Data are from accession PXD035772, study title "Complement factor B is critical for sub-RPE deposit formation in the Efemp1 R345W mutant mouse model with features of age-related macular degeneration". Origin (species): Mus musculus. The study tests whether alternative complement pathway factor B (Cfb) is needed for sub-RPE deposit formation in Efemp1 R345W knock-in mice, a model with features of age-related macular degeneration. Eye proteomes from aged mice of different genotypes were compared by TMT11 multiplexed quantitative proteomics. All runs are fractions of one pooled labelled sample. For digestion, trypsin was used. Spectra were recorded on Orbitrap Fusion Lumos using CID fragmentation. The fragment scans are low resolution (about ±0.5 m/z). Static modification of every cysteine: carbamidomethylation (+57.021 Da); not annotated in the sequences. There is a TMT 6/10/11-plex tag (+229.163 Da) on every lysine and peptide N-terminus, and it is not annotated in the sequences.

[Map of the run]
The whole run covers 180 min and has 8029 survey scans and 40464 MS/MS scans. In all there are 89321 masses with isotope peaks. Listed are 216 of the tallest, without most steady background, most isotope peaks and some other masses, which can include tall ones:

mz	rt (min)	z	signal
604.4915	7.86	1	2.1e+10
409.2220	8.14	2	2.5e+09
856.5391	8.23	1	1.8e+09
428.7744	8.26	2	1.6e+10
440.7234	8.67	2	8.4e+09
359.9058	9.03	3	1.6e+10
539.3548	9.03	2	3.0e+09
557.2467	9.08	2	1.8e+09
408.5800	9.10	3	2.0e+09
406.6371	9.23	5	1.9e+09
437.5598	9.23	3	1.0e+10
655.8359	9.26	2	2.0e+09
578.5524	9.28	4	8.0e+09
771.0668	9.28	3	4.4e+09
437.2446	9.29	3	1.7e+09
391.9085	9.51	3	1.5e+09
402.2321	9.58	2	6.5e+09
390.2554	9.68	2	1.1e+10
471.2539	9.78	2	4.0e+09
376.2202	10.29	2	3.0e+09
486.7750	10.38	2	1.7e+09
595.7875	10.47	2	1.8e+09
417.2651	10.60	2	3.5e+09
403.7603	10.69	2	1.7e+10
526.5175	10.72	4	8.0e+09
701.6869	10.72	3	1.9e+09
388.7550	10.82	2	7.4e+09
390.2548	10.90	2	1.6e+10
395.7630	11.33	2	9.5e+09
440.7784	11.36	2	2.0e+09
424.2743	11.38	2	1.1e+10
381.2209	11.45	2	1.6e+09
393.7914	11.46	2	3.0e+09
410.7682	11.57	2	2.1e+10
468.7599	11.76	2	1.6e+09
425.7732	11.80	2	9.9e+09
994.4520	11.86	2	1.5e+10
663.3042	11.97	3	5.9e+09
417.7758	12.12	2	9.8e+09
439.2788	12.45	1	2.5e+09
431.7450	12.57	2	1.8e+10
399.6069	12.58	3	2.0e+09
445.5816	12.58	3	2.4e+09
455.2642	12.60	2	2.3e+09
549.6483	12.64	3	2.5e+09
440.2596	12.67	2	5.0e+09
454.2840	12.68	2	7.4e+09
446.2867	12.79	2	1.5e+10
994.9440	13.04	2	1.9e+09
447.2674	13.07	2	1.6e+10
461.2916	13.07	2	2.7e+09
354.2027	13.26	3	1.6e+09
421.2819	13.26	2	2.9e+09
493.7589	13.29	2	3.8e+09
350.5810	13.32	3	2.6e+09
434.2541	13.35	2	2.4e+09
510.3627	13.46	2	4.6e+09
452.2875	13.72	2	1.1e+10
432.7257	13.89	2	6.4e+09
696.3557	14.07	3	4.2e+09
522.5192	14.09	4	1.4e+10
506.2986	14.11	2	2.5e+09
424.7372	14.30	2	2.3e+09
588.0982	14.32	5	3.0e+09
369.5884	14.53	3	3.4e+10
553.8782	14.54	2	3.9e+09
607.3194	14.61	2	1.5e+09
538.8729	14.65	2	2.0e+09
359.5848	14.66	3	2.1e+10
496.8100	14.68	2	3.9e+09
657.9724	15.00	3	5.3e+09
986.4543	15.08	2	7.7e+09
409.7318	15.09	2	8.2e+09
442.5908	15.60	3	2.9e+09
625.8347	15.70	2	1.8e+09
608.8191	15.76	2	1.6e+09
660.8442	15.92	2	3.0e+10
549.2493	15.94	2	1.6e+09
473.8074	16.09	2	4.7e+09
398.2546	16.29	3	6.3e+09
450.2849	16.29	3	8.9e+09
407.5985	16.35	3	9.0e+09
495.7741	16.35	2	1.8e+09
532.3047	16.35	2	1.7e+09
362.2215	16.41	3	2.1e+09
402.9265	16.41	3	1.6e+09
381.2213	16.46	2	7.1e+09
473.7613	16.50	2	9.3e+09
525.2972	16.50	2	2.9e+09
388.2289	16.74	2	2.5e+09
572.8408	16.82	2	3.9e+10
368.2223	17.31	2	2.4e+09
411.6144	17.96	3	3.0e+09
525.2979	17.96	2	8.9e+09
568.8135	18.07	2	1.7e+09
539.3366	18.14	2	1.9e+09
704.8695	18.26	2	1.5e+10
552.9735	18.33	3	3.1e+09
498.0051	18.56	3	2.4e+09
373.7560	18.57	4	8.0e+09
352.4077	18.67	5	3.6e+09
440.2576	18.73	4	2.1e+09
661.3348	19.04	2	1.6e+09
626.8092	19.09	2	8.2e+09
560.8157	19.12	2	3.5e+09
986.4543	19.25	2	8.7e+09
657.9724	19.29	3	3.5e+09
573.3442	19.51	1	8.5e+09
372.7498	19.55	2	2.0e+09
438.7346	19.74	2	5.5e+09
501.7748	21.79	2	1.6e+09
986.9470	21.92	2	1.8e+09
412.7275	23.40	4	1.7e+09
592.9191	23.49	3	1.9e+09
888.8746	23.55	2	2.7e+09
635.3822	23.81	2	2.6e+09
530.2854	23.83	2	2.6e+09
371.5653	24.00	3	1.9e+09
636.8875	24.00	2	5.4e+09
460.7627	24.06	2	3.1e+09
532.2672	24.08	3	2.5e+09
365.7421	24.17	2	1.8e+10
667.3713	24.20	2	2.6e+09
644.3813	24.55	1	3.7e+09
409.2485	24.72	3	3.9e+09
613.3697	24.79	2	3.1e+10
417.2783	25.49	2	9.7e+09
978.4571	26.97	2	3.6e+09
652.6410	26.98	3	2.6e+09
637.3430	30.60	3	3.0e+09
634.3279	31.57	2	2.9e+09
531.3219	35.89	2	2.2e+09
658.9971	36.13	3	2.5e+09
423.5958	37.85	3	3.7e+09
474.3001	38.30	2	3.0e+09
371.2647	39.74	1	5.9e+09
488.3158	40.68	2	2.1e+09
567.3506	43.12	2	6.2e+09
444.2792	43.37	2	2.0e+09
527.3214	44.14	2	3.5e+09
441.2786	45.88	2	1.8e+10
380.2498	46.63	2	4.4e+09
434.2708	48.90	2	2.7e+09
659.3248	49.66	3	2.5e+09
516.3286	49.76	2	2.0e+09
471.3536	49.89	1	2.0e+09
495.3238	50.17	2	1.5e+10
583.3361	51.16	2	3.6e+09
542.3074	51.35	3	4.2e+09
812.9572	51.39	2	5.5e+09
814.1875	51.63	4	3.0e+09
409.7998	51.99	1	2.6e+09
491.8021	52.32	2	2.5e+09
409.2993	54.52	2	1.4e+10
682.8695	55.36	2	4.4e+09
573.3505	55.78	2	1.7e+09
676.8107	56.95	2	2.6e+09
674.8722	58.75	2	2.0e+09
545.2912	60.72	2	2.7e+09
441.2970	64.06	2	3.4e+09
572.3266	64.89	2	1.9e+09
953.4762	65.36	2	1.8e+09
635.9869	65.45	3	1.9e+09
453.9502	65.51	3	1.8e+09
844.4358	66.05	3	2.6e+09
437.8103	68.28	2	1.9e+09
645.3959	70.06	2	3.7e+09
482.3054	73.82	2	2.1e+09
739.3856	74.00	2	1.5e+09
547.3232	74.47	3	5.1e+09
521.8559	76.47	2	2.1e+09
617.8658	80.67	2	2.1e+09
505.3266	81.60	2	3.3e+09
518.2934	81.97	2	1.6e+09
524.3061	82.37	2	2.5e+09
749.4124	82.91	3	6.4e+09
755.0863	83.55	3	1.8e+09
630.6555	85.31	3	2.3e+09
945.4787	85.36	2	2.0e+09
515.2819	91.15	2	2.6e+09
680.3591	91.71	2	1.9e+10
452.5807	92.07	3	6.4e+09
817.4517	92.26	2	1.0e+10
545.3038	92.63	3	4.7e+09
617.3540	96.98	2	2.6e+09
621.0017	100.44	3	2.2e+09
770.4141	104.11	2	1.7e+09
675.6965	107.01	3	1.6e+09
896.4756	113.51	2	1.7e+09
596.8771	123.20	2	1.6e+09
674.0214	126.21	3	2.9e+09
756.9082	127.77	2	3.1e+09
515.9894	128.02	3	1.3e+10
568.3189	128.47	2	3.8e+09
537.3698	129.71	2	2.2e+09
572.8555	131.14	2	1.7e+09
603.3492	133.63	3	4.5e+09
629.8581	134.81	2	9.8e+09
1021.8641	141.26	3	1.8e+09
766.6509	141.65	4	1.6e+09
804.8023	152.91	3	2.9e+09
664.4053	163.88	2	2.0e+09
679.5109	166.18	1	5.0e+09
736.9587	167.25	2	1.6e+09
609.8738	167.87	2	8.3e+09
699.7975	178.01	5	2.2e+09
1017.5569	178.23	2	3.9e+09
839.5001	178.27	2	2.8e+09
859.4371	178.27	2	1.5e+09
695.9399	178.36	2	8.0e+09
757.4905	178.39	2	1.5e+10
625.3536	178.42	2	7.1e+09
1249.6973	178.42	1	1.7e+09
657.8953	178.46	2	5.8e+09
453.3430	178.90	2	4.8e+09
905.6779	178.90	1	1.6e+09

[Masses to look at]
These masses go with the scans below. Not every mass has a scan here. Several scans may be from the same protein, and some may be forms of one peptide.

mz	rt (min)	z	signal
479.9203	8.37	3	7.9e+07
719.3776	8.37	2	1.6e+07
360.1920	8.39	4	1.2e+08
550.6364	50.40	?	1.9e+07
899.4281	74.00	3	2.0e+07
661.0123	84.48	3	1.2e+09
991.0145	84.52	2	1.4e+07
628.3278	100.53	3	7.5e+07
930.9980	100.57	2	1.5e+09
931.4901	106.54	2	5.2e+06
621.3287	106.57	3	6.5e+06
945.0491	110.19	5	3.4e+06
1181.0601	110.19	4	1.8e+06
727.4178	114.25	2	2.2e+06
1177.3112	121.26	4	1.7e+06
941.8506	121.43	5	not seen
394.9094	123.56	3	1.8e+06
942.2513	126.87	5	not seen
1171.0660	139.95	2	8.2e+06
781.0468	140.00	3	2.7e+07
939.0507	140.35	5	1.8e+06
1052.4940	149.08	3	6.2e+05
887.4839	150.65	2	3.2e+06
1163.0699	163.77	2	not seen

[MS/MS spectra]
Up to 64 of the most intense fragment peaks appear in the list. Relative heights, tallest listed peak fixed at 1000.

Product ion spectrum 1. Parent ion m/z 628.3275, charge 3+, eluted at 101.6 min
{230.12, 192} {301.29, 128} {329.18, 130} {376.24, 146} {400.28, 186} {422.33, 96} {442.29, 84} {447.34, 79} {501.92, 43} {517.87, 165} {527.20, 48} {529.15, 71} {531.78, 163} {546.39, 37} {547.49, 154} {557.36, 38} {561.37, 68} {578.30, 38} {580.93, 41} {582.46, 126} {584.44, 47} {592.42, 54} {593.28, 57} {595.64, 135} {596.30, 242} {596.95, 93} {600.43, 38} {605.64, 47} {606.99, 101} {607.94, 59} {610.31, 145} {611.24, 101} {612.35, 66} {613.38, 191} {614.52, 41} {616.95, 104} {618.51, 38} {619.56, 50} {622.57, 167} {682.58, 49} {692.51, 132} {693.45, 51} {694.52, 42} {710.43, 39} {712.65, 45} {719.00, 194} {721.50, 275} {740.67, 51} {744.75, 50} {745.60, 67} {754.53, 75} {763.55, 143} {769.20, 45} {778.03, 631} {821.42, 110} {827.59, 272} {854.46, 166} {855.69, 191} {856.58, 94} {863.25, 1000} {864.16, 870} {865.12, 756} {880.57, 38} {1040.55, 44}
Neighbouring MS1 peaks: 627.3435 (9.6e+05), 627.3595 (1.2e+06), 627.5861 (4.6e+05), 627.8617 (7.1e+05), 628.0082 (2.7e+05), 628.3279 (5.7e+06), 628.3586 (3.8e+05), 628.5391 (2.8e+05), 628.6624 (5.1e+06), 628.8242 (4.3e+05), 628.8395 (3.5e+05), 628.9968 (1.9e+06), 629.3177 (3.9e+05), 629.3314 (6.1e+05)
Fragment assignments:
ion	m/z
y1 +K	376.24
y2 +A	447.34
y3 +N	561.37
y5 +EM	821.42
y11^2	721.50
y12^2 +L	778.03
b1 +V	329.18
b2 +L	442.29
b4 +GN	613.38
b5 +P	710.43
b8^2 +SNE[+21.9819]	531.78
b11^2 +EMN	719.00
b12^2 +A	754.53
a1	301.29
b9^2 or b4-NH3	596.30
y4 or b5-H2O	692.51
precursor-H2O^3	622.57
b4 isotope	614.52
Call: VLGNPSNEEMNAK, carrying a sodium ion in place of a proton (+21.982 Da) at an undetermined site
Match confidence: 0.90
Source protein: Myosin light chain 1/3, skeletal muscle isoform (Myl1, P05977)

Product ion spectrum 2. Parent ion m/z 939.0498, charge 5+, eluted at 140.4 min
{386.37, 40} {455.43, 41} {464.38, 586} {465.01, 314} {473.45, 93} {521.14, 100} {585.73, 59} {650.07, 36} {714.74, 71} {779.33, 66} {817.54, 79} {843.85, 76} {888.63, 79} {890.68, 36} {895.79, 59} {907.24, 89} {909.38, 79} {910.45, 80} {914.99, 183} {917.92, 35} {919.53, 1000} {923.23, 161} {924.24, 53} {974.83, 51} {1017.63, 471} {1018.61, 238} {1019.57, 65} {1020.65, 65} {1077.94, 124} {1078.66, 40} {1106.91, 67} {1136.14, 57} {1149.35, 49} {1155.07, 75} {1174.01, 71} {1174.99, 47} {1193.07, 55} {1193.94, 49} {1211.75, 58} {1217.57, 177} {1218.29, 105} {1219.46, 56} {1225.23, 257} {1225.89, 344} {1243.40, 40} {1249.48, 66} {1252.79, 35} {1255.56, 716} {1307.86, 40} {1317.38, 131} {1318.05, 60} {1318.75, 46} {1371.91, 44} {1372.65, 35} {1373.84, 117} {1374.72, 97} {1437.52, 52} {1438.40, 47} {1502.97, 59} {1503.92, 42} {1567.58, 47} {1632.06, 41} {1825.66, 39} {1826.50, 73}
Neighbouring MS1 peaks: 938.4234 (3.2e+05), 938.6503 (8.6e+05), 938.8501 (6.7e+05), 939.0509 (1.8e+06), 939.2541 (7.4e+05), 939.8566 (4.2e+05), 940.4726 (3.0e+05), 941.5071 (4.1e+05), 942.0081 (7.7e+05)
Fragment assignments:
ion	m/z
y2 +PK	473.45
y4^2 +PK	464.38
y5^2 +I	521.14
y6^2 +E	585.73
y7^2 +E	650.07
y8^2 +E	714.74
y12^2	974.83
y24^3	1077.94
y26^3 +SS	1136.14
b5	817.54
b6 +A	888.63
b7 +E	1017.63
b12	1372.65
b17^2	923.23
b23^2	1243.40
b24^2 +Q[+0.9840]	1307.86
y2-H2O	455.43
b7 isotope	1018.61
Call: EEISEAEPGGGSSGDGRPPEESTQ[+0.9840]EMMEEEEEIPKPK at M+1
Match confidence: 0.60
Alternatives: EEISEAEPGGGSSGDGRPPEESTQEMMEEEEEIPKPK at M+2 0.30
Source protein: Eukaryotic peptide chain release factor GTP-binding subunit ERF3A (Gspt1, Q8R050)

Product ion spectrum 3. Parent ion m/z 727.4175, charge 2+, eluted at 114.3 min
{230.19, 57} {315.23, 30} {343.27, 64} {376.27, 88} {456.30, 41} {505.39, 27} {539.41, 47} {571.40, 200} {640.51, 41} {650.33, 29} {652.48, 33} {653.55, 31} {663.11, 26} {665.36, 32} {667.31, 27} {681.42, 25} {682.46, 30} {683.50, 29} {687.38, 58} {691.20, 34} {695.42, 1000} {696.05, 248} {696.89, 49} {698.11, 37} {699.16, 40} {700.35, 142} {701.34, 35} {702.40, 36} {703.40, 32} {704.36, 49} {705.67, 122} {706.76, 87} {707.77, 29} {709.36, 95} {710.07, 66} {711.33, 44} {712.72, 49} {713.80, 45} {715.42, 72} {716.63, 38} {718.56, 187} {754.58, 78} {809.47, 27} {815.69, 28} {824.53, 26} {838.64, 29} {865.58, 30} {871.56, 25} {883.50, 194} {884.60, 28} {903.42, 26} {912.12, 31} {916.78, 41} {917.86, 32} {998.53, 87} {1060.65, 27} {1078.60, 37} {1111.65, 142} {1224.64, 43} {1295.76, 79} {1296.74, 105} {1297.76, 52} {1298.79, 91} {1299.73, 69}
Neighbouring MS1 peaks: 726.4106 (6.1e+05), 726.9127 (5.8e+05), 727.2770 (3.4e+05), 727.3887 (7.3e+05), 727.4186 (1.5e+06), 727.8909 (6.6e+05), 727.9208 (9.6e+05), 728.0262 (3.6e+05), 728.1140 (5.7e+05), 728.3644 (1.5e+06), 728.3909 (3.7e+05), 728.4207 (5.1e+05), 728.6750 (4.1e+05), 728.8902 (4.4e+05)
Fragment assignments:
ion	m/z
y1 +K	376.27
y2 +Y	539.41
y3 +T	640.51
y4 +N	754.58
y5 +E	883.50
y6 +D	998.53
y7 +L	1111.65
b1 +I	343.27
b2 +L	456.30
b3 +D	571.40
b4 +E	700.35
b7 +NTY	1078.60
y5-H2O	865.58
b4-H2O	682.46
b7-H2O	1060.65
a1	315.23
precursor-H2O^2	718.56
b4 isotope	701.34
y5 isotope	884.60
Call: ILDENTYK
Match confidence: 0.99
Source protein: Transmembrane protein 106A (Tmem106a, Q8VC04)

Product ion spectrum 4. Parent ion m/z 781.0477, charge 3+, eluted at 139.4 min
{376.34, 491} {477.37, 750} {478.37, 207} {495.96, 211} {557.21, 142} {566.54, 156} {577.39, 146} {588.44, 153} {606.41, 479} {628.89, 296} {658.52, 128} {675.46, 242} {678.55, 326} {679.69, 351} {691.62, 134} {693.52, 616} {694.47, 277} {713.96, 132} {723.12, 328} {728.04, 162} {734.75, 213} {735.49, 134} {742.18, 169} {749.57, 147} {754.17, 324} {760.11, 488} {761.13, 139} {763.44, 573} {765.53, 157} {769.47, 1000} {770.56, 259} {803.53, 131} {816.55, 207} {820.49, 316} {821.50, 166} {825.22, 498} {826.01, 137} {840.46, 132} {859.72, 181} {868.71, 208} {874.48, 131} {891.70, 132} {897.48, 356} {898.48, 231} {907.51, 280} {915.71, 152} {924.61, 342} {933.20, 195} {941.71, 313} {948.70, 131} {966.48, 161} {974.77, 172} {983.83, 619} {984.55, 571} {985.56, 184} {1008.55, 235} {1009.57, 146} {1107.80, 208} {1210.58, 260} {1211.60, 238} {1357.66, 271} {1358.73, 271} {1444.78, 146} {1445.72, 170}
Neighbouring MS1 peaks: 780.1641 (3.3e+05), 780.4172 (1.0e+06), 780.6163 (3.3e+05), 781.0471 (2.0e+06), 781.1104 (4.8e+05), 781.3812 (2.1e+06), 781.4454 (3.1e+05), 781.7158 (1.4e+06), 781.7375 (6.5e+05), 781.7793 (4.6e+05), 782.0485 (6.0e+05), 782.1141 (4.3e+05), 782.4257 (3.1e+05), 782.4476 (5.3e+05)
Fragment assignments:
ion	m/z
y1 +K	376.34
y2 +T	477.37
y3 +E	606.41
y4 +S	693.52
y5 +M[+15.9949]	840.46
y6 +G	897.48
y7 +S	984.55
y8^2 +F	566.54
b3 +SLF	577.39
b5 +NE	820.49
b6 +S	907.51
b7 +T	1008.55
b9 +SD	1210.58
b10 +F	1357.66
b10^2	679.69
b11 +S	1444.78
b11^2	723.12
b13^2 +GM[+15.9949]	825.22
b14^2 +S	868.71
b15^2 +E	933.20
b16^2 +T	983.83
y3-H2O	588.44
y4-H2O	675.46
y7-H2O	966.48
y10-H2O^2	658.52
b5-NH3	803.53
b11-H2O^2	713.96
y2 isotope	478.37
y4 isotope	694.47
b5 isotope	821.50
y6 isotope	898.48
y7 isotope	985.56
b7 isotope	1009.57
b9 isotope	1211.60
b10 isotope	1358.73
Call: SLFNESTSDFSGM[+15.9949]SETK
Match confidence: 0.99
Source protein: Serpin B5 (Serpinb5, P70124)

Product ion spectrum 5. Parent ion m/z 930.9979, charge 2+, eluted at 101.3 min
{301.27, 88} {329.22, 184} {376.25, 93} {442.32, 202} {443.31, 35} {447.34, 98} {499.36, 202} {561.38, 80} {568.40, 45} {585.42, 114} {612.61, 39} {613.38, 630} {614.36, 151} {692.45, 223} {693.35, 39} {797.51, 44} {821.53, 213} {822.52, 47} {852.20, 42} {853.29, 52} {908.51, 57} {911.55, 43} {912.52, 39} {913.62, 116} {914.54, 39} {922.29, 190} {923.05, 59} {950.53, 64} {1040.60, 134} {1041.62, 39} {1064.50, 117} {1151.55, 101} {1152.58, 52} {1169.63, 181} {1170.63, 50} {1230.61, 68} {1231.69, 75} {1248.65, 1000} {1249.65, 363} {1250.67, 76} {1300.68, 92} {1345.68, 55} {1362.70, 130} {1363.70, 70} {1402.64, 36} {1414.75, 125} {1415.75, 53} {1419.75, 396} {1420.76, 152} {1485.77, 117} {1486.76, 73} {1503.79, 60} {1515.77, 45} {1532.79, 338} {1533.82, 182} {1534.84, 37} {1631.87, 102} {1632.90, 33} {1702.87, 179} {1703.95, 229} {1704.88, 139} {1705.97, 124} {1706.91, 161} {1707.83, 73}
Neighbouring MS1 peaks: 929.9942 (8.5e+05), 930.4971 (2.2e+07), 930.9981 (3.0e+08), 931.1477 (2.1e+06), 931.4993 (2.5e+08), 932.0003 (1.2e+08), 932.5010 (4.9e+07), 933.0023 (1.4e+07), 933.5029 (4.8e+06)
Against scan 1, the neutral mass is about 21.98 Da lighter. The peaks in common include that scan's b1, b2, b4, y1, y2, y3 and y5.
Fragment assignments:
ion	m/z
y1 +K	376.25
y2 +A	447.34
y3 +N	561.38
y5 +EM	821.53
y6 +E	950.53
y7 +N	1064.50
y8 +S	1151.55
y9 +P	1248.65
y10 +N	1362.70
y11 +G	1419.75
y12 +L	1532.79
b1 +V	329.22
b2 +L	442.32
b3 +G	499.36
b4 +N	613.38
b6 +PS	797.51
b7 +N	911.55
b8 +E	1040.60
b9 +E	1169.63
b10 +M	1300.68
b11 +N	1414.75
b12 +A	1485.77
y9-H2O	1230.61
y9-NH3	1231.69
y10-NH3	1345.68
y11-NH3	1402.64
y12-NH3	1515.77
a1	301.27
a4	585.42
y4 or b5-H2O	692.45
precursor-H2O^2	922.29
b2 isotope	443.31
b4 isotope	614.36
y5 isotope	822.52
b8 isotope	1041.62
b9 isotope	1170.63
y9 isotope	1249.65
y10 isotope	1363.70
b11 isotope	1415.75
y11 isotope	1420.76
b12 isotope	1486.76
y12 isotope	1533.82
Call: VLGNPSNEEMNAK
Match confidence: 0.99
Source protein: Myosin light chain 1/3, skeletal muscle isoform (Myl1, P05977)

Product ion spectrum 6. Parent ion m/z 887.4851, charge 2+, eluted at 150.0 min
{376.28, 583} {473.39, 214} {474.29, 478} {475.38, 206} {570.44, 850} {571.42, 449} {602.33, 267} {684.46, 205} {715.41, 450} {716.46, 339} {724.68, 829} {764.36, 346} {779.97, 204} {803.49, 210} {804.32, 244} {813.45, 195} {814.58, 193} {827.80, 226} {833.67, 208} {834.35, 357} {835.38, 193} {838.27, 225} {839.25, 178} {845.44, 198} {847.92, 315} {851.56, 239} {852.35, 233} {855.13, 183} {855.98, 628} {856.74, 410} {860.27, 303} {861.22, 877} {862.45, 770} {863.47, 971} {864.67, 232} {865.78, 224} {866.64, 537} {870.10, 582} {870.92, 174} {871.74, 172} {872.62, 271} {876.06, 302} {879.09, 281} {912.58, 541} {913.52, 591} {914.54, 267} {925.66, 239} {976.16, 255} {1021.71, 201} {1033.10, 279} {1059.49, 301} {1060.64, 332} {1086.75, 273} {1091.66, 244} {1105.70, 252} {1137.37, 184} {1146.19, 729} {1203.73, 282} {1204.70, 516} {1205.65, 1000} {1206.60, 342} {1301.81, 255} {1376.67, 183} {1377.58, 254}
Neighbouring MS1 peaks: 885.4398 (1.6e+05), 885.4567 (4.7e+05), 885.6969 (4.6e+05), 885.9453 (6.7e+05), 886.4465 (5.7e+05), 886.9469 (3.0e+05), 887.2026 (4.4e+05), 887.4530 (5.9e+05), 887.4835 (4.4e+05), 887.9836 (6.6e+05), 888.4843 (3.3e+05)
Fragment assignments:
ion	m/z
y1 +K	376.28
y2 +P	473.39
y3 +P	570.44
y4 +N	684.46
y6 +PM	912.58
y7 +F	1059.49
b2 +ED	474.29
b3 +Q	602.33
b4 +I	715.41
b8	1204.70
b9 +P	1301.81
b5-NH3	845.44
b2 isotope	475.38
Call: EDQIFPMNPPK
Match confidence: 0.99
Source protein: Myosin-2 (Myh2, G3UW82)

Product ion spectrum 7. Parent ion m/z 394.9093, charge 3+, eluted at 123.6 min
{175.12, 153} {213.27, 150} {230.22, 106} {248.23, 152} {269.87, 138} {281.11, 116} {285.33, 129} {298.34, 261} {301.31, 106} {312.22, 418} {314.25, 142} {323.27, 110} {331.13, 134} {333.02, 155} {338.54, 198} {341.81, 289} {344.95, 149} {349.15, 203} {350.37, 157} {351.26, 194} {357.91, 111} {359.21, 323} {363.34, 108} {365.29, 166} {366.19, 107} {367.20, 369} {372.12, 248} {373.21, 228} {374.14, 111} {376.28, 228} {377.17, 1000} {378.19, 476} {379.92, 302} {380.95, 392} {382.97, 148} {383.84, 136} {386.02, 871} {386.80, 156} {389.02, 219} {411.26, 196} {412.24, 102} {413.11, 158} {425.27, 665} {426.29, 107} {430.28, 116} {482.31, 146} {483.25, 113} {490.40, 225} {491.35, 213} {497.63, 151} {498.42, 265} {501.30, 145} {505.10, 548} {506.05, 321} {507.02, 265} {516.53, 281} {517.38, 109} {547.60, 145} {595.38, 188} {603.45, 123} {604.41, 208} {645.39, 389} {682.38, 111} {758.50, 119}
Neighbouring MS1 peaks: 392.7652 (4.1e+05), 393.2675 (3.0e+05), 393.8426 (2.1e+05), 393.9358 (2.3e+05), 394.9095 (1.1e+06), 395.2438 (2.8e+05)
Fragment assignments:
ion	m/z
y1 +R	175.12
y2 +H	312.22
y3 +L	425.27
y5^2 +GS	285.33
y6 +L	682.38
y6^2	341.81
y7^2 +A	377.17
b2 +SL	430.28
b3 +A	501.30
b6 +LGS	758.50
b6^2	379.92
b8^2 +LH	505.10
y3 isotope	426.29
Call: SLALGSLHR
Match confidence: 0.95
Source protein: HEAT repeat-containing protein 5A (Heatr5a, Q5PRF0)

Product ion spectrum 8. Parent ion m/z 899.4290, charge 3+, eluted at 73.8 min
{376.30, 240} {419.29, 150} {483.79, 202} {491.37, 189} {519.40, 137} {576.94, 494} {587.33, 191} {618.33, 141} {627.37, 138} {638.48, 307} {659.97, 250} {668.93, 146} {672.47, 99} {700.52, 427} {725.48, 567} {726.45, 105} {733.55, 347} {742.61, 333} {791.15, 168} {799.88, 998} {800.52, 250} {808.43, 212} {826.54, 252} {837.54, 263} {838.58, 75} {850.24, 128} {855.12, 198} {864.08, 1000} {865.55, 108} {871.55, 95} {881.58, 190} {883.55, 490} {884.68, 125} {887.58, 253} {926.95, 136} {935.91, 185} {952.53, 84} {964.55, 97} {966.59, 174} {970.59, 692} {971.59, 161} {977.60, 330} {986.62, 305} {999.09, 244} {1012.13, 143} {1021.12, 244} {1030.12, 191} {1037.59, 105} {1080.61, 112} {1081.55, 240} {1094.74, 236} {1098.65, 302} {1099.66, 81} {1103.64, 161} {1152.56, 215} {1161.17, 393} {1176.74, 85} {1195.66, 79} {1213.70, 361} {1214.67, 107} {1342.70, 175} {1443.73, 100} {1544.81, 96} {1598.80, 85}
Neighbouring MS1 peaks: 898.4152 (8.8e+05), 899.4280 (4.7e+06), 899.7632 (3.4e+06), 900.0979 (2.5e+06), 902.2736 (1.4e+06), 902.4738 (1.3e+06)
Fragment assignments:
ion	m/z
y1 +K	376.30
y2 +D	491.37
y3 +F	638.48
y4 +S	725.48
y5 +T	826.54
y6 +G	883.55
y7 +S	970.59
y8 +Q	1098.65
y9 +D	1213.70
y10 +E	1342.70
y11 +T	1443.73
y12 +T	1544.81
y16^2	999.09
y19^2 +NQI	1176.74
b3 +DNQ	587.33
b4 +I	700.52
b5 +H	837.54
b5^2	419.29
b6 +E	966.59
b6^2	483.79
b7 +A	1037.59
b7^2	519.40
b8^2 +D	576.94
b9^2 +T	627.37
b11^2 +TE	742.61
b12 +D	1598.80
b12^2	799.88
b13^2 +Q	864.08
b15^2 +SG	935.91
b16^2 +T	986.62
b17^2 +S	1030.12
b18^2 +F	1103.64
b19^2 +D	1161.17
y5-H2O	808.43
y6-H2O	865.55
y7-H2O	952.53
y8-H2O	1080.61
y9-H2O	1195.66
b10-H2O^2	668.93
b11-H2O^2	733.55
b12-H2O^2	791.15
b13-H2O^2	855.12
b15-H2O^2	926.95
b16-H2O^2	977.60
b17-H2O^2	1021.12
b18-H2O^2	1094.74
y4 isotope	726.45
b5 isotope	838.58
y6 isotope	884.68
y7 isotope	971.59
y8 isotope	1099.66
y9 isotope	1214.67
Call: DNQIHEADTTEDQSGTSFDK
Match confidence: 0.99
Source protein: Sodium/potassium-transporting ATPase subunit alpha-3 (Atp1a3, Q6PIC6)

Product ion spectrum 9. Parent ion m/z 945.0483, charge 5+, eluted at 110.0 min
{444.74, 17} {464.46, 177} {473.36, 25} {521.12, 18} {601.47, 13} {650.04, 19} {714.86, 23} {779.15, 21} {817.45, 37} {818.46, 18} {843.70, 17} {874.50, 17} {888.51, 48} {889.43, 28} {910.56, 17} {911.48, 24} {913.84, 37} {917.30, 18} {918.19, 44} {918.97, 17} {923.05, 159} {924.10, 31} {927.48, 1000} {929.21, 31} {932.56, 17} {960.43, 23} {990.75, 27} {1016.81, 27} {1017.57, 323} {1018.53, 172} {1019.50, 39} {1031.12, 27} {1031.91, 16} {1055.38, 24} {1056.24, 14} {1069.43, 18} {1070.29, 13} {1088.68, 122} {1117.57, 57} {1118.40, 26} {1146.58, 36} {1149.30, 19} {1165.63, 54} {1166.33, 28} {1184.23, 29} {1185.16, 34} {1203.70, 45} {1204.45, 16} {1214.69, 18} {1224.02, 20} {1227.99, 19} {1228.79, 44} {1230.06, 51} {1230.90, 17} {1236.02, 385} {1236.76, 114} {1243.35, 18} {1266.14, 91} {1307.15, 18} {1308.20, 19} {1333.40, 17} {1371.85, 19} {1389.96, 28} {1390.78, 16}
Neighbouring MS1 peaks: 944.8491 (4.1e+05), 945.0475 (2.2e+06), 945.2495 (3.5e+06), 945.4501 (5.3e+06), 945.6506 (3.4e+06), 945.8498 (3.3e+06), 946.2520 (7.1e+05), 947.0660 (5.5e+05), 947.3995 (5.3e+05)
Fragment assignments:
ion	m/z
y2 +PK	473.36
y4^2 +PK	464.46
y9^2	779.15
y12^2 +M[+15.9949]M[+15.9949]E	990.75
y19^3	927.48
y24^3	1088.68
y30^3	1236.02
b5	817.45
b6 +A	888.51
b7 +E	1017.57
b10 +PGG	1228.79
b17^2	923.05
b5 isotope	818.46
b6 isotope	889.43
b7 isotope	1018.53
Call: EEISEAEPGGGSSGDGRPPEESTQEM[+15.9949]M[+15.9949]EEEEEIPKPK
Match confidence: 0.99
Source protein: Eukaryotic peptide chain release factor GTP-binding subunit ERF3A (Gspt1, Q8R050)

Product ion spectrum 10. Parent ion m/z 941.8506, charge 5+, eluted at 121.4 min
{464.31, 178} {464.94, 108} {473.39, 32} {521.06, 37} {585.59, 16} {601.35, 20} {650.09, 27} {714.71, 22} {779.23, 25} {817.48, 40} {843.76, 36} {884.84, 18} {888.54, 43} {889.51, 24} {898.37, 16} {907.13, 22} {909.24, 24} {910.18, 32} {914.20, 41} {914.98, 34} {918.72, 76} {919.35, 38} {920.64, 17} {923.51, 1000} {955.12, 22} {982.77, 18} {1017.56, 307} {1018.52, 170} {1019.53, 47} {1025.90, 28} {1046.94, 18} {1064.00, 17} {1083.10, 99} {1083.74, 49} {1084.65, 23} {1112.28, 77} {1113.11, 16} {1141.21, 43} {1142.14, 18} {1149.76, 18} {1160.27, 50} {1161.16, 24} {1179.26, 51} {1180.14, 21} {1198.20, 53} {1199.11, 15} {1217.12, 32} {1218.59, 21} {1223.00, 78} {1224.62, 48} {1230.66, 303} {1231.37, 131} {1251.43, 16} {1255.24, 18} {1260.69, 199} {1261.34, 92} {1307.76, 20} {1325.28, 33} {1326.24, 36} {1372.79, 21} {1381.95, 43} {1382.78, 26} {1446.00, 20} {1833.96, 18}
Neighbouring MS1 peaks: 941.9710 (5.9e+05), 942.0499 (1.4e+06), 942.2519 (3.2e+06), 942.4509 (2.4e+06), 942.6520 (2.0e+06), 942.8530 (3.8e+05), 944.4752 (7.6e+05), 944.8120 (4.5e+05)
Relative to scan 9, the neutral mass is about 15.99 Da lighter. Recurring here: scan 9's b5, b6, b7, y2, y4^2 and y9^2. Shifted by that mass, divided by the ion's charge: that scan's y24^3 to 1083.10, y30^3 to 1230.66.
Fragment assignments:
ion	m/z
y2 +PK	473.39
y4^2 +PK	464.31
y5^2 +I	521.06
y7^2 +EE	650.09
y8^2 +E	714.71
y9^2 +E	779.23
y10^2 +E	843.76
y11^2 +M	909.24
y24^3	1083.10
y29^3	1198.20
y30^3 +P	1230.66
b3 +EEI	601.35
b5 +SE	817.48
b6 +A	888.54
b7 +E	1017.56
b12	1372.79
y18-H2O^2	1325.28
b6 isotope	889.51
b7 isotope	1018.52
Call: EEISEAEPGGGSSGDGRPPEESTQEM[+15.9949]MEEEEEIPKPK
Match confidence: 0.55
Alternatives: EEISEAEPGGGSSGDGRPPEESTQEMM[+15.9949]EEEEEIPKPK 0.40
Source protein: Eukaryotic peptide chain release factor GTP-binding subunit ERF3A (Gspt1, Q8R050)

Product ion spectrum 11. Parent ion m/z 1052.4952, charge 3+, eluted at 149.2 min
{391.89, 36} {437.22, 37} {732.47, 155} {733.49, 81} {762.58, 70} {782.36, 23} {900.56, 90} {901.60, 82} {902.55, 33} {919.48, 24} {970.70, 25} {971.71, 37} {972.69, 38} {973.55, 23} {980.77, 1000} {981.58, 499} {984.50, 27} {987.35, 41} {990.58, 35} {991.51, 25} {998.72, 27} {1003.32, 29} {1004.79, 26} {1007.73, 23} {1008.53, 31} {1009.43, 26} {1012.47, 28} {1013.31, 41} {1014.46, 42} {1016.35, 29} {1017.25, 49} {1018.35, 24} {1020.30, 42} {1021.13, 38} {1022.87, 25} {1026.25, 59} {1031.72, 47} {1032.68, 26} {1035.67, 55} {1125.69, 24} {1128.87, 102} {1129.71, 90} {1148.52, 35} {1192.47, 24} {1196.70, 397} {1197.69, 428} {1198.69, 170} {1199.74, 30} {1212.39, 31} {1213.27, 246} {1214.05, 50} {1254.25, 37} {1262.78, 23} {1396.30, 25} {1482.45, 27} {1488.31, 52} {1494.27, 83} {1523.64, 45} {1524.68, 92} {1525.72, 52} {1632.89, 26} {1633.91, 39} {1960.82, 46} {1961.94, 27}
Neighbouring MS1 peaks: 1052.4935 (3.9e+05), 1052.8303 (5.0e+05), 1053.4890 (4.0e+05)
Fragment assignments:
ion	m/z
y6	919.48
y7 +A	990.58
y9 +SA	1148.52
y12 +PDY	1523.64
y12^2	762.58
y17^2	980.77
y18^2 +A	1016.35
y21^2 +PAG	1128.87
b5	732.47
b7 +PA	900.56
b10 +PAG	1125.69
b11 +A	1196.70
b16	1632.89
b19^2 +PDY	1004.79
b5 isotope	733.49
y7 isotope	991.51
Call: M[+15.9949]GQAVPAPAGAPPGGQPDYSAAW[+31.9898]AEYYR
Match confidence: 0.30
Source protein: Far upstream element-binding protein 1 (Fubp1, Q91WJ8), if the peptide is right

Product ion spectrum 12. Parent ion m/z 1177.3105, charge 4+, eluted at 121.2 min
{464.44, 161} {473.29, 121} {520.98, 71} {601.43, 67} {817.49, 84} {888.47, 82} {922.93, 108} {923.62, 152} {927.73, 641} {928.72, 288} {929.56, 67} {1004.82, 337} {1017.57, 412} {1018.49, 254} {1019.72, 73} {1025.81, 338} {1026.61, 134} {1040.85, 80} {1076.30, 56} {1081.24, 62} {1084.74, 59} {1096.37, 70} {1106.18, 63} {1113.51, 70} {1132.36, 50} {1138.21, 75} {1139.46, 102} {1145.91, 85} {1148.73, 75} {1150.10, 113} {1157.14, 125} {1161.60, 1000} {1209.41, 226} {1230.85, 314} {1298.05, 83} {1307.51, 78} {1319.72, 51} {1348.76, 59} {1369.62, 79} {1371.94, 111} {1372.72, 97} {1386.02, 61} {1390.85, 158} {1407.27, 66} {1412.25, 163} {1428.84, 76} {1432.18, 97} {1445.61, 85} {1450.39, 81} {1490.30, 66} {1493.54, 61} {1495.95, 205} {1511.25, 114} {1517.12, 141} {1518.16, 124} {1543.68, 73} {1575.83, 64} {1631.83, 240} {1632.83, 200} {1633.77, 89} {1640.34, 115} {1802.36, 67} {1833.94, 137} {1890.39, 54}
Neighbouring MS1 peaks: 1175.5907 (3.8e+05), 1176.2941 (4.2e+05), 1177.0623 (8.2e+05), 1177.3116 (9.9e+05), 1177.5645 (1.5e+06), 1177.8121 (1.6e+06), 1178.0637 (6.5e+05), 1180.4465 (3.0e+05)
Fragment assignments:
ion	m/z
y2 +PK	473.29
y4 +PK	927.73
y4^2	464.44
y5 +I	1040.85
y5^2	520.98
y20^2	1432.18
y22^3 +GR	1025.81
y30^3	1230.85
y34^3	1369.62
y35^3 +I	1407.27
y36^3 +E	1450.39
b3 +EEI	601.43
b5 +SE	817.49
b6 +A	888.47
b7 +E	1017.57
b15	1631.83
b20^2	1084.74
b25^2	1371.94
b26^2 +M[+15.9949]	1445.61
b27^2 +M	1511.25
b28^2 +E	1575.83
b29^2 +E	1640.34
b32^2 +EEE	1833.94
b33^2 +I	1890.39
b35^3 +PK	1412.25
b17^2 or y19^3	922.93
y4 isotope	928.72
b7 isotope	1018.49
b15 isotope	1632.83
Call: EEISEAEPGGGSSGDGRPPEESTQ[+0.9840]EM[+15.9949]MEEEEEIPKPK
Match confidence: 0.40
Alternatives: EEISEAEPGGGSSGDGRPPEESTQEM[+15.9949]MEEEEEIPKPK at M+1 0.25; EEISEAEPGGGSSGDGRPPEESTQ[+0.9840]EMM[+15.9949]EEEEEIPKPK 0.15
Source protein: Eukaryotic peptide chain release factor GTP-binding subunit ERF3A (Gspt1, Q8R050)

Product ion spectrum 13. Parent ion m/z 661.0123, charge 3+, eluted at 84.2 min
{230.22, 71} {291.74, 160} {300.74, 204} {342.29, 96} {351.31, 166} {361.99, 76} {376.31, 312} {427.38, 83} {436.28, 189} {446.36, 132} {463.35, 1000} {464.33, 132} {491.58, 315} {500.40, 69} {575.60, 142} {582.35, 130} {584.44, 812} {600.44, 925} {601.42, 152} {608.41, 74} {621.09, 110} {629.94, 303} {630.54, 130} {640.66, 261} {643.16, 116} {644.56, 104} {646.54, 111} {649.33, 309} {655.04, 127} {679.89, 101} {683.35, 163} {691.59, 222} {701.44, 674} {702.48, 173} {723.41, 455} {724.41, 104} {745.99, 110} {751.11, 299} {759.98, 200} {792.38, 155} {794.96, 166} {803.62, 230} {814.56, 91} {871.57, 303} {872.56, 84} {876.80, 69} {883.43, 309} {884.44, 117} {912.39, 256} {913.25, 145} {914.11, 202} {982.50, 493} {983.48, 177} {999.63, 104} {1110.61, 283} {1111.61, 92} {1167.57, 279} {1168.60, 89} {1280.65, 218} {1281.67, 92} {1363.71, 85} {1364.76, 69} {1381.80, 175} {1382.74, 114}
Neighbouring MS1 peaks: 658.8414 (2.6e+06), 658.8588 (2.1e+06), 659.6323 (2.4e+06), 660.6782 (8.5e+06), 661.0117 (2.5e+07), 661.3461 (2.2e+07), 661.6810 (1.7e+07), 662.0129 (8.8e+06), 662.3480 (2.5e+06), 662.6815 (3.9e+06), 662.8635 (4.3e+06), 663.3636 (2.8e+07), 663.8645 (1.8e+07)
Fragment assignments:
ion	m/z
y1 +K	376.31
y2 +S	463.35
y3 +H	600.44
y3^2	300.74
y4 +T	701.44
y4^2	351.31
y5 +L	814.56
y6 +G	871.57
y6^2	436.28
y7 +Q	999.63
y7^2	500.40
y9^2 +CV	629.94
b3 +YNT	608.41
b4 +D	723.41
b5 +C	883.43
b6 +V	982.50
b7 +Q	1110.61
b8 +G	1167.57
b8^2	584.44
b9 +L	1280.65
b10 +T	1381.80
b10^2	691.59
b11^2 +H	759.98
b12^2 +S	803.62
y2-NH3	446.36
y6-H2O^2	427.38
b10-H2O	1363.71
b11-H2O^2	751.11
b6^2 or y7-H2O^2	491.58
precursor-H2O^3	655.04
y2 isotope	464.33
y3 isotope	601.42
y4 isotope	702.48
b4 isotope	724.41
y6 isotope	872.56
b5 isotope	884.44
b6 isotope	983.48
b7 isotope	1111.61
b8 isotope	1168.60
b9 isotope	1281.67
b10-H2O isotope	1364.76
b10 isotope	1382.74
Call: YNTDCVQGLTHSK
Match confidence: 0.99
Source protein: Sodium/potassium-transporting ATPase subunit alpha-3 (Atp1a3, Q6PIC6)

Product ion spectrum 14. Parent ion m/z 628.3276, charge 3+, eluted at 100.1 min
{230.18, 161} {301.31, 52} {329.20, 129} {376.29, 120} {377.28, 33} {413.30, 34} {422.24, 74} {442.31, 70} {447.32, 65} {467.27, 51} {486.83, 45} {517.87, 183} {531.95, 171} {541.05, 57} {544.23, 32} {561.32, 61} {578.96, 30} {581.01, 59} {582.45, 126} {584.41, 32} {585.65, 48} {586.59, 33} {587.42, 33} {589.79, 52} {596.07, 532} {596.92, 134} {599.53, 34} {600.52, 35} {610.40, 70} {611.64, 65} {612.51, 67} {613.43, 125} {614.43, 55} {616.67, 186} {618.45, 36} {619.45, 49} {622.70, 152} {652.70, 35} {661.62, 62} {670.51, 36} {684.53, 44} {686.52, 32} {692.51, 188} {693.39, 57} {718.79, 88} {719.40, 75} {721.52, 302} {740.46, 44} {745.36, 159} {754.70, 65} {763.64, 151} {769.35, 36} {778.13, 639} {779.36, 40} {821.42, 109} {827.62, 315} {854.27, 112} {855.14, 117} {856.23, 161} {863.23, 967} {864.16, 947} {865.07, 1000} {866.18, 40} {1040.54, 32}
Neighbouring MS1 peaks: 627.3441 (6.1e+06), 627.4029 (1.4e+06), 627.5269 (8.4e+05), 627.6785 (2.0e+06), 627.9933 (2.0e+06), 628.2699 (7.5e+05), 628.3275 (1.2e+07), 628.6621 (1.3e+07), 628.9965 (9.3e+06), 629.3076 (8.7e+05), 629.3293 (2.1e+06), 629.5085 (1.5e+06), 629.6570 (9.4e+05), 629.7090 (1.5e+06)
Same precursor as scan 1. Recurring here: scan 1's b8^2, b11^2, y1, y2, y3, y5, y11^2 and y12^2.
Fragment assignments:
ion	m/z
y1 +K	376.29
y2 +A	447.32
y3 +N	561.32
y5 +EM	821.42
y6^2 +E[+21.9819]	486.83
y11^2	721.52
y12^2 +L	778.13
b1 +V	329.20
b2 +L	442.31
b4 +GN	613.43
b8^2	531.95
b9^2 +E	596.07
b11^2 +MN	718.79
b12-H2O^2	745.36
a1	301.31
y4 or b5-H2O	692.51
precursor-H2O^3	622.70
y1 isotope	377.28
b4 isotope	614.43
Call: VLGNPSNEEMNAK + a sodium ion in place of a proton (+21.982 Da) (site open)
Match confidence: 0.90
Source protein: Myosin light chain 1/3, skeletal muscle isoform (Myl1, P05977)

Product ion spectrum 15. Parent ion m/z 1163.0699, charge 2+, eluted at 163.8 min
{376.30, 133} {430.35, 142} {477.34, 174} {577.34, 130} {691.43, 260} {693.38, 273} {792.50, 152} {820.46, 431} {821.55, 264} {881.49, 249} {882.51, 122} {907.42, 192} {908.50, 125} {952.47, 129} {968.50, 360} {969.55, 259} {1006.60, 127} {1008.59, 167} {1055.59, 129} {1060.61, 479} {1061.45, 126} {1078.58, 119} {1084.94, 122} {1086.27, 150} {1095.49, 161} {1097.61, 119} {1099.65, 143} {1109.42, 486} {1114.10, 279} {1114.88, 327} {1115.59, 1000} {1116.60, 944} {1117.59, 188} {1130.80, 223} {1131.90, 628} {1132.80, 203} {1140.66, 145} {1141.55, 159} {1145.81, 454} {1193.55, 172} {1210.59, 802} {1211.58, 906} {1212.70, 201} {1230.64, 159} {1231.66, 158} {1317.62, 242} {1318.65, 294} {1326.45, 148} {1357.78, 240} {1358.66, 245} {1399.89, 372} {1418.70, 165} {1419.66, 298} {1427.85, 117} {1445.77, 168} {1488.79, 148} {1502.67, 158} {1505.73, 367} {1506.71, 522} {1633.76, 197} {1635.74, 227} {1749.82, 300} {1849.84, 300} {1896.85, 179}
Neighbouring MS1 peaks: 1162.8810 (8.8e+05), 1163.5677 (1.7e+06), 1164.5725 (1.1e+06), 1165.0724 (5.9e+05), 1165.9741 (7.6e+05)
Against scan 4, this peptide measures about 16.00 Da lighter. Shared peaks include that scan's b5, b6, b7, b9, b10, y1, y2 and y4. Shifted by that mass: scan 4's y6 to 881.49, y7 to 968.50.
Fragment assignments:
ion	m/z
y1 +K	376.30
y2 +T	477.34
y4 +SE	693.38
y6 +GM	881.49
y7 +S	968.50
y8 +F	1115.59
y9 +D	1230.64
y10 +S	1317.62
y11 +T	1418.70
y12 +S	1505.73
b2 +SL	430.35
b3 +F	577.34
b4 +N	691.43
b5 +E	820.46
b6 +S	907.42
b7 +T	1008.59
b8 +S	1095.49
b9 +D	1210.59
b10 +F	1357.78
y8-H2O	1097.61
y12-NH3	1488.79
b8-NH3	1078.58
b9-NH3	1193.55
a5	792.50
b5 isotope	821.55
y6 isotope	882.51
b6 isotope	908.50
y7 isotope	969.55
b10 isotope	1358.66
Call: SLFNESTSDFSGMSETK
Match confidence: 0.99
Source protein: Serpin B5 (Serpinb5, P70124)

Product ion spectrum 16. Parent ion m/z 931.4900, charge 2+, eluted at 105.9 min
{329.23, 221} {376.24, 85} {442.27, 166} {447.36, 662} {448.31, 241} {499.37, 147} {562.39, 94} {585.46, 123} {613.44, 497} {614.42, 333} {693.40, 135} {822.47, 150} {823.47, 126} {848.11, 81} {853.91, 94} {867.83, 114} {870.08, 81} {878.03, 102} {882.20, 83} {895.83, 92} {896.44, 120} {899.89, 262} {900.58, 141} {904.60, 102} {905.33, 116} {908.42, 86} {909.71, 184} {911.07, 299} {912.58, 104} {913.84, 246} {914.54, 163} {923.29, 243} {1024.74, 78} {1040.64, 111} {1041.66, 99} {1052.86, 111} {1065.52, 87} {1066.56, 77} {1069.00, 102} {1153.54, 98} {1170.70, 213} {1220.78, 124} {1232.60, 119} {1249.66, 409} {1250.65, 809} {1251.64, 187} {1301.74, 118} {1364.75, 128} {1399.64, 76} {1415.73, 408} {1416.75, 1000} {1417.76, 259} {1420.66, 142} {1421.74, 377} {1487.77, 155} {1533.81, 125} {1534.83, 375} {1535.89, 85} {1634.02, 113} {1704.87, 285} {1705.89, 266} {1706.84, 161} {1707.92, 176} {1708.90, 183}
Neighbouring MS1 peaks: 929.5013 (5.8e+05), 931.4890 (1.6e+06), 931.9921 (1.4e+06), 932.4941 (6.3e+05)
Compared with scan 5, the neutral mass is about 0.98 Da heavier. Recurring here: scan 5's b1, b2, b3, b4, b8, y1 and y2.
Fragment assignments:
ion	m/z
y1 +K	376.24
y2 +A	447.36
y3 +N[+0.9840]	562.39
y4 +M	693.40
y5 +E	822.47
y7 +NE	1065.52
y9 +PS	1249.66
y11 +GN	1420.66
y12 +L	1533.81
b1 +V	329.23
b2 +L	442.27
b3 +G	499.37
b4 +N	613.44
b8	1040.64
b11 +EMN[+0.9840]	1415.73
y9-NH3	1232.60
a4	585.46
y2 isotope	448.31
Call: VLGNPSNEEMN[+0.9840]AK
Match confidence: 0.98
Source protein: Myosin light chain 1/3, skeletal muscle isoform (Myl1, P05977)

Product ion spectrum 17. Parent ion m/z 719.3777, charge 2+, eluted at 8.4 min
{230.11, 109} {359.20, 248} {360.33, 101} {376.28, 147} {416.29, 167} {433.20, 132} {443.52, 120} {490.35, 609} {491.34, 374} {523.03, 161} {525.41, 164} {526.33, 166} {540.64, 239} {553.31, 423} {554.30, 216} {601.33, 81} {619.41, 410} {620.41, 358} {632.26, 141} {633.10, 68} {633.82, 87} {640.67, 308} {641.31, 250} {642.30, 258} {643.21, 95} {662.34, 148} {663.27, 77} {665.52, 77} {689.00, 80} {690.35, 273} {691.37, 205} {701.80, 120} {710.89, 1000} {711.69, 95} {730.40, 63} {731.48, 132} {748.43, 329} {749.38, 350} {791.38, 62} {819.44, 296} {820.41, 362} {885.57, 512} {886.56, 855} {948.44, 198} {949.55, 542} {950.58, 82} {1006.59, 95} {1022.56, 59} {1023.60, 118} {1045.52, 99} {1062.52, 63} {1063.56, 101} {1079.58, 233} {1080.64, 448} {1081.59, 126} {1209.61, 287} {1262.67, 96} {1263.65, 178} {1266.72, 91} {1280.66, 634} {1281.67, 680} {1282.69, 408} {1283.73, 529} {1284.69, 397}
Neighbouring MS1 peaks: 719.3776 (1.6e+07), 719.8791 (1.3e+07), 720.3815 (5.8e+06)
Fragment assignments:
ion	m/z
y1 +K	376.28
y2 +G	433.20
y3 +G	490.35
y4 +E	619.41
y5 +E	748.43
y6 +H	885.57
y6^2	443.52
y7 +H	1022.56
y8 +G	1079.58
b1 +E	359.20
b2 +G	416.29
b3 +H	553.31
b4 +H	690.35
b5 +E	819.44
b6 +E	948.44
y4-H2O	601.33
y5-H2O	730.40
a3	525.41
a4	662.34
a5	791.38
Call: EGHHEEGGK
Match confidence: 0.99
Source protein: High mobility group nucleosome-binding domain-containing protein 5 (Hmgn5, Q9JL35)

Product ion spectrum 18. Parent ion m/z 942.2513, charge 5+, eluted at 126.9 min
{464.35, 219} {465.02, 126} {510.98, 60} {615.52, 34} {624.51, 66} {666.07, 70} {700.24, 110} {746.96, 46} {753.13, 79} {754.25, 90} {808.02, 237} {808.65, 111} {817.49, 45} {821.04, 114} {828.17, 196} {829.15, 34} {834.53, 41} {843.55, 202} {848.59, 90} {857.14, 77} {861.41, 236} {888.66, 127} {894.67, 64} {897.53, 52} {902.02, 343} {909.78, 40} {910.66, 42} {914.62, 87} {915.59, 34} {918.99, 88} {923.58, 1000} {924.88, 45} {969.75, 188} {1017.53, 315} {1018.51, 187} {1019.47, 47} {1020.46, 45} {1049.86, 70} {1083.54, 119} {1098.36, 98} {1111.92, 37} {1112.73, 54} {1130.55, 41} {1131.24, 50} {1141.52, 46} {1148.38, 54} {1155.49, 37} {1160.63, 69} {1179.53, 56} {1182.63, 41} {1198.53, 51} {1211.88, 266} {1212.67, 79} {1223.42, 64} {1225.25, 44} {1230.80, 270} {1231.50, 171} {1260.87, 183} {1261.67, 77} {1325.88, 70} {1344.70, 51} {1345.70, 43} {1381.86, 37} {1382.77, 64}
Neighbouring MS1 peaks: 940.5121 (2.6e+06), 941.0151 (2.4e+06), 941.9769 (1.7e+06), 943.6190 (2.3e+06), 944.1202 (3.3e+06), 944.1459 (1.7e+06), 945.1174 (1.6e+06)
Fragment assignments:
ion	m/z
y4^2	464.35
y10^2	843.55
b5	817.49
b6 +A	888.66
b7 +E	1017.53
b8 +P[+15.9949]	1130.55
y4-NH3	910.66
b20-H2O^2	1083.54
b7 isotope	1018.51
Call: EEISEAEP[+15.9949]GGGSSGDGRPPEESTQEMMEEEEEIPKPK at M+2
Match confidence: 0.70
Alternatives: EEISEAEPGGGSSGDGRPP[+15.9949]EESTQEMMEEEEEIPKPK at M+2 0.05
Source protein: Eukaryotic peptide chain release factor GTP-binding subunit ERF3A (Gspt1, Q8R050), if the peptide is right

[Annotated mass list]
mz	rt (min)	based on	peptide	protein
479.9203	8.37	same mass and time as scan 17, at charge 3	EGHHEEGGK	Hmgn5
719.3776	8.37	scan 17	EGHHEEGGK	Hmgn5
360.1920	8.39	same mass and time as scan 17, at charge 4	EGHHEEGGK	Hmgn5
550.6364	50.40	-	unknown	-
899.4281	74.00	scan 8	DNQIHEADTTEDQSGTSFDK	Atp1a3
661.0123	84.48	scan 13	YNTDCVQGLTHSK	Atp1a3
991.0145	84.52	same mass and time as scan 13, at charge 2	YNTDCVQGLTHSK	Atp1a3
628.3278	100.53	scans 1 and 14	VLGNPSNEEMNAK with a sodium ion in place of a proton (+21.982 Da) (unlocalised)	Myl1
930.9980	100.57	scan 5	VLGNPSNEEMNAK	Myl1
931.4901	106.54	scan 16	VLGNPSNEEMN[+0.9840]AK	Myl1
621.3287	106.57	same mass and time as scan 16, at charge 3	VLGNPSNEEMN[+0.9840]AK	Myl1
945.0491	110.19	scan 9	EEISEAEPGGGSSGDGRPPEESTQEM[+15.9949]M[+15.9949]EEEEEIPKPK	Gspt1
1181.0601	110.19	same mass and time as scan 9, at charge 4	EEISEAEPGGGSSGDGRPPEESTQEM[+15.9949]M[+15.9949]EEEEEIPKPK	Gspt1
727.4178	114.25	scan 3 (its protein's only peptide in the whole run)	ILDENTYK	Tmem106a (rests on one peptide)
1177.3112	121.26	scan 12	EEISEAEPGGGSSGDGRPPEESTQ[+0.9840]EM[+15.9949]MEEEEEIPKPK (modification uncertain)	Gspt1
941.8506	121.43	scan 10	EEISEAEPGGGSSGDGRPPEESTQEM[+15.9949]MEEEEEIPKPK (site uncertain)	Gspt1
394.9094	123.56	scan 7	SLALGSLHR	Heatr5a
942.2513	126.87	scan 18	EEISEAEP[+15.9949]GGGSSGDGRPPEESTQEMMEEEEEIPKPK at M+2 (uncertain)	Gspt1, if the peptide is right
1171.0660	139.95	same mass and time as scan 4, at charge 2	SLFNESTSDFSGM[+15.9949]SETK	Serpinb5
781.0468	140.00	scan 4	SLFNESTSDFSGM[+15.9949]SETK	Serpinb5
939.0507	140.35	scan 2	EEISEAEPGGGSSGDGRPPEESTQ[+0.9840]EMMEEEEEIPKPK at M+1 (uncertain)	Gspt1
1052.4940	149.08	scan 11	M[+15.9949]GQAVPAPAGAPPGGQPDYSAAW[+31.9898]AEYYR (only a guess)	Fubp1, if the peptide is right
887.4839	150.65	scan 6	EDQIFPMNPPK	Myh2
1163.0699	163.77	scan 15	SLFNESTSDFSGMSETK	Serpinb5

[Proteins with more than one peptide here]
- Scans 8 and 13: 2 peptides of Sodium/potassium-transporting ATPase subunit alpha-3 (Atp1a3, Q6PIC6). These scans cover residues 45-57 and 384-403 of its 1013 residues.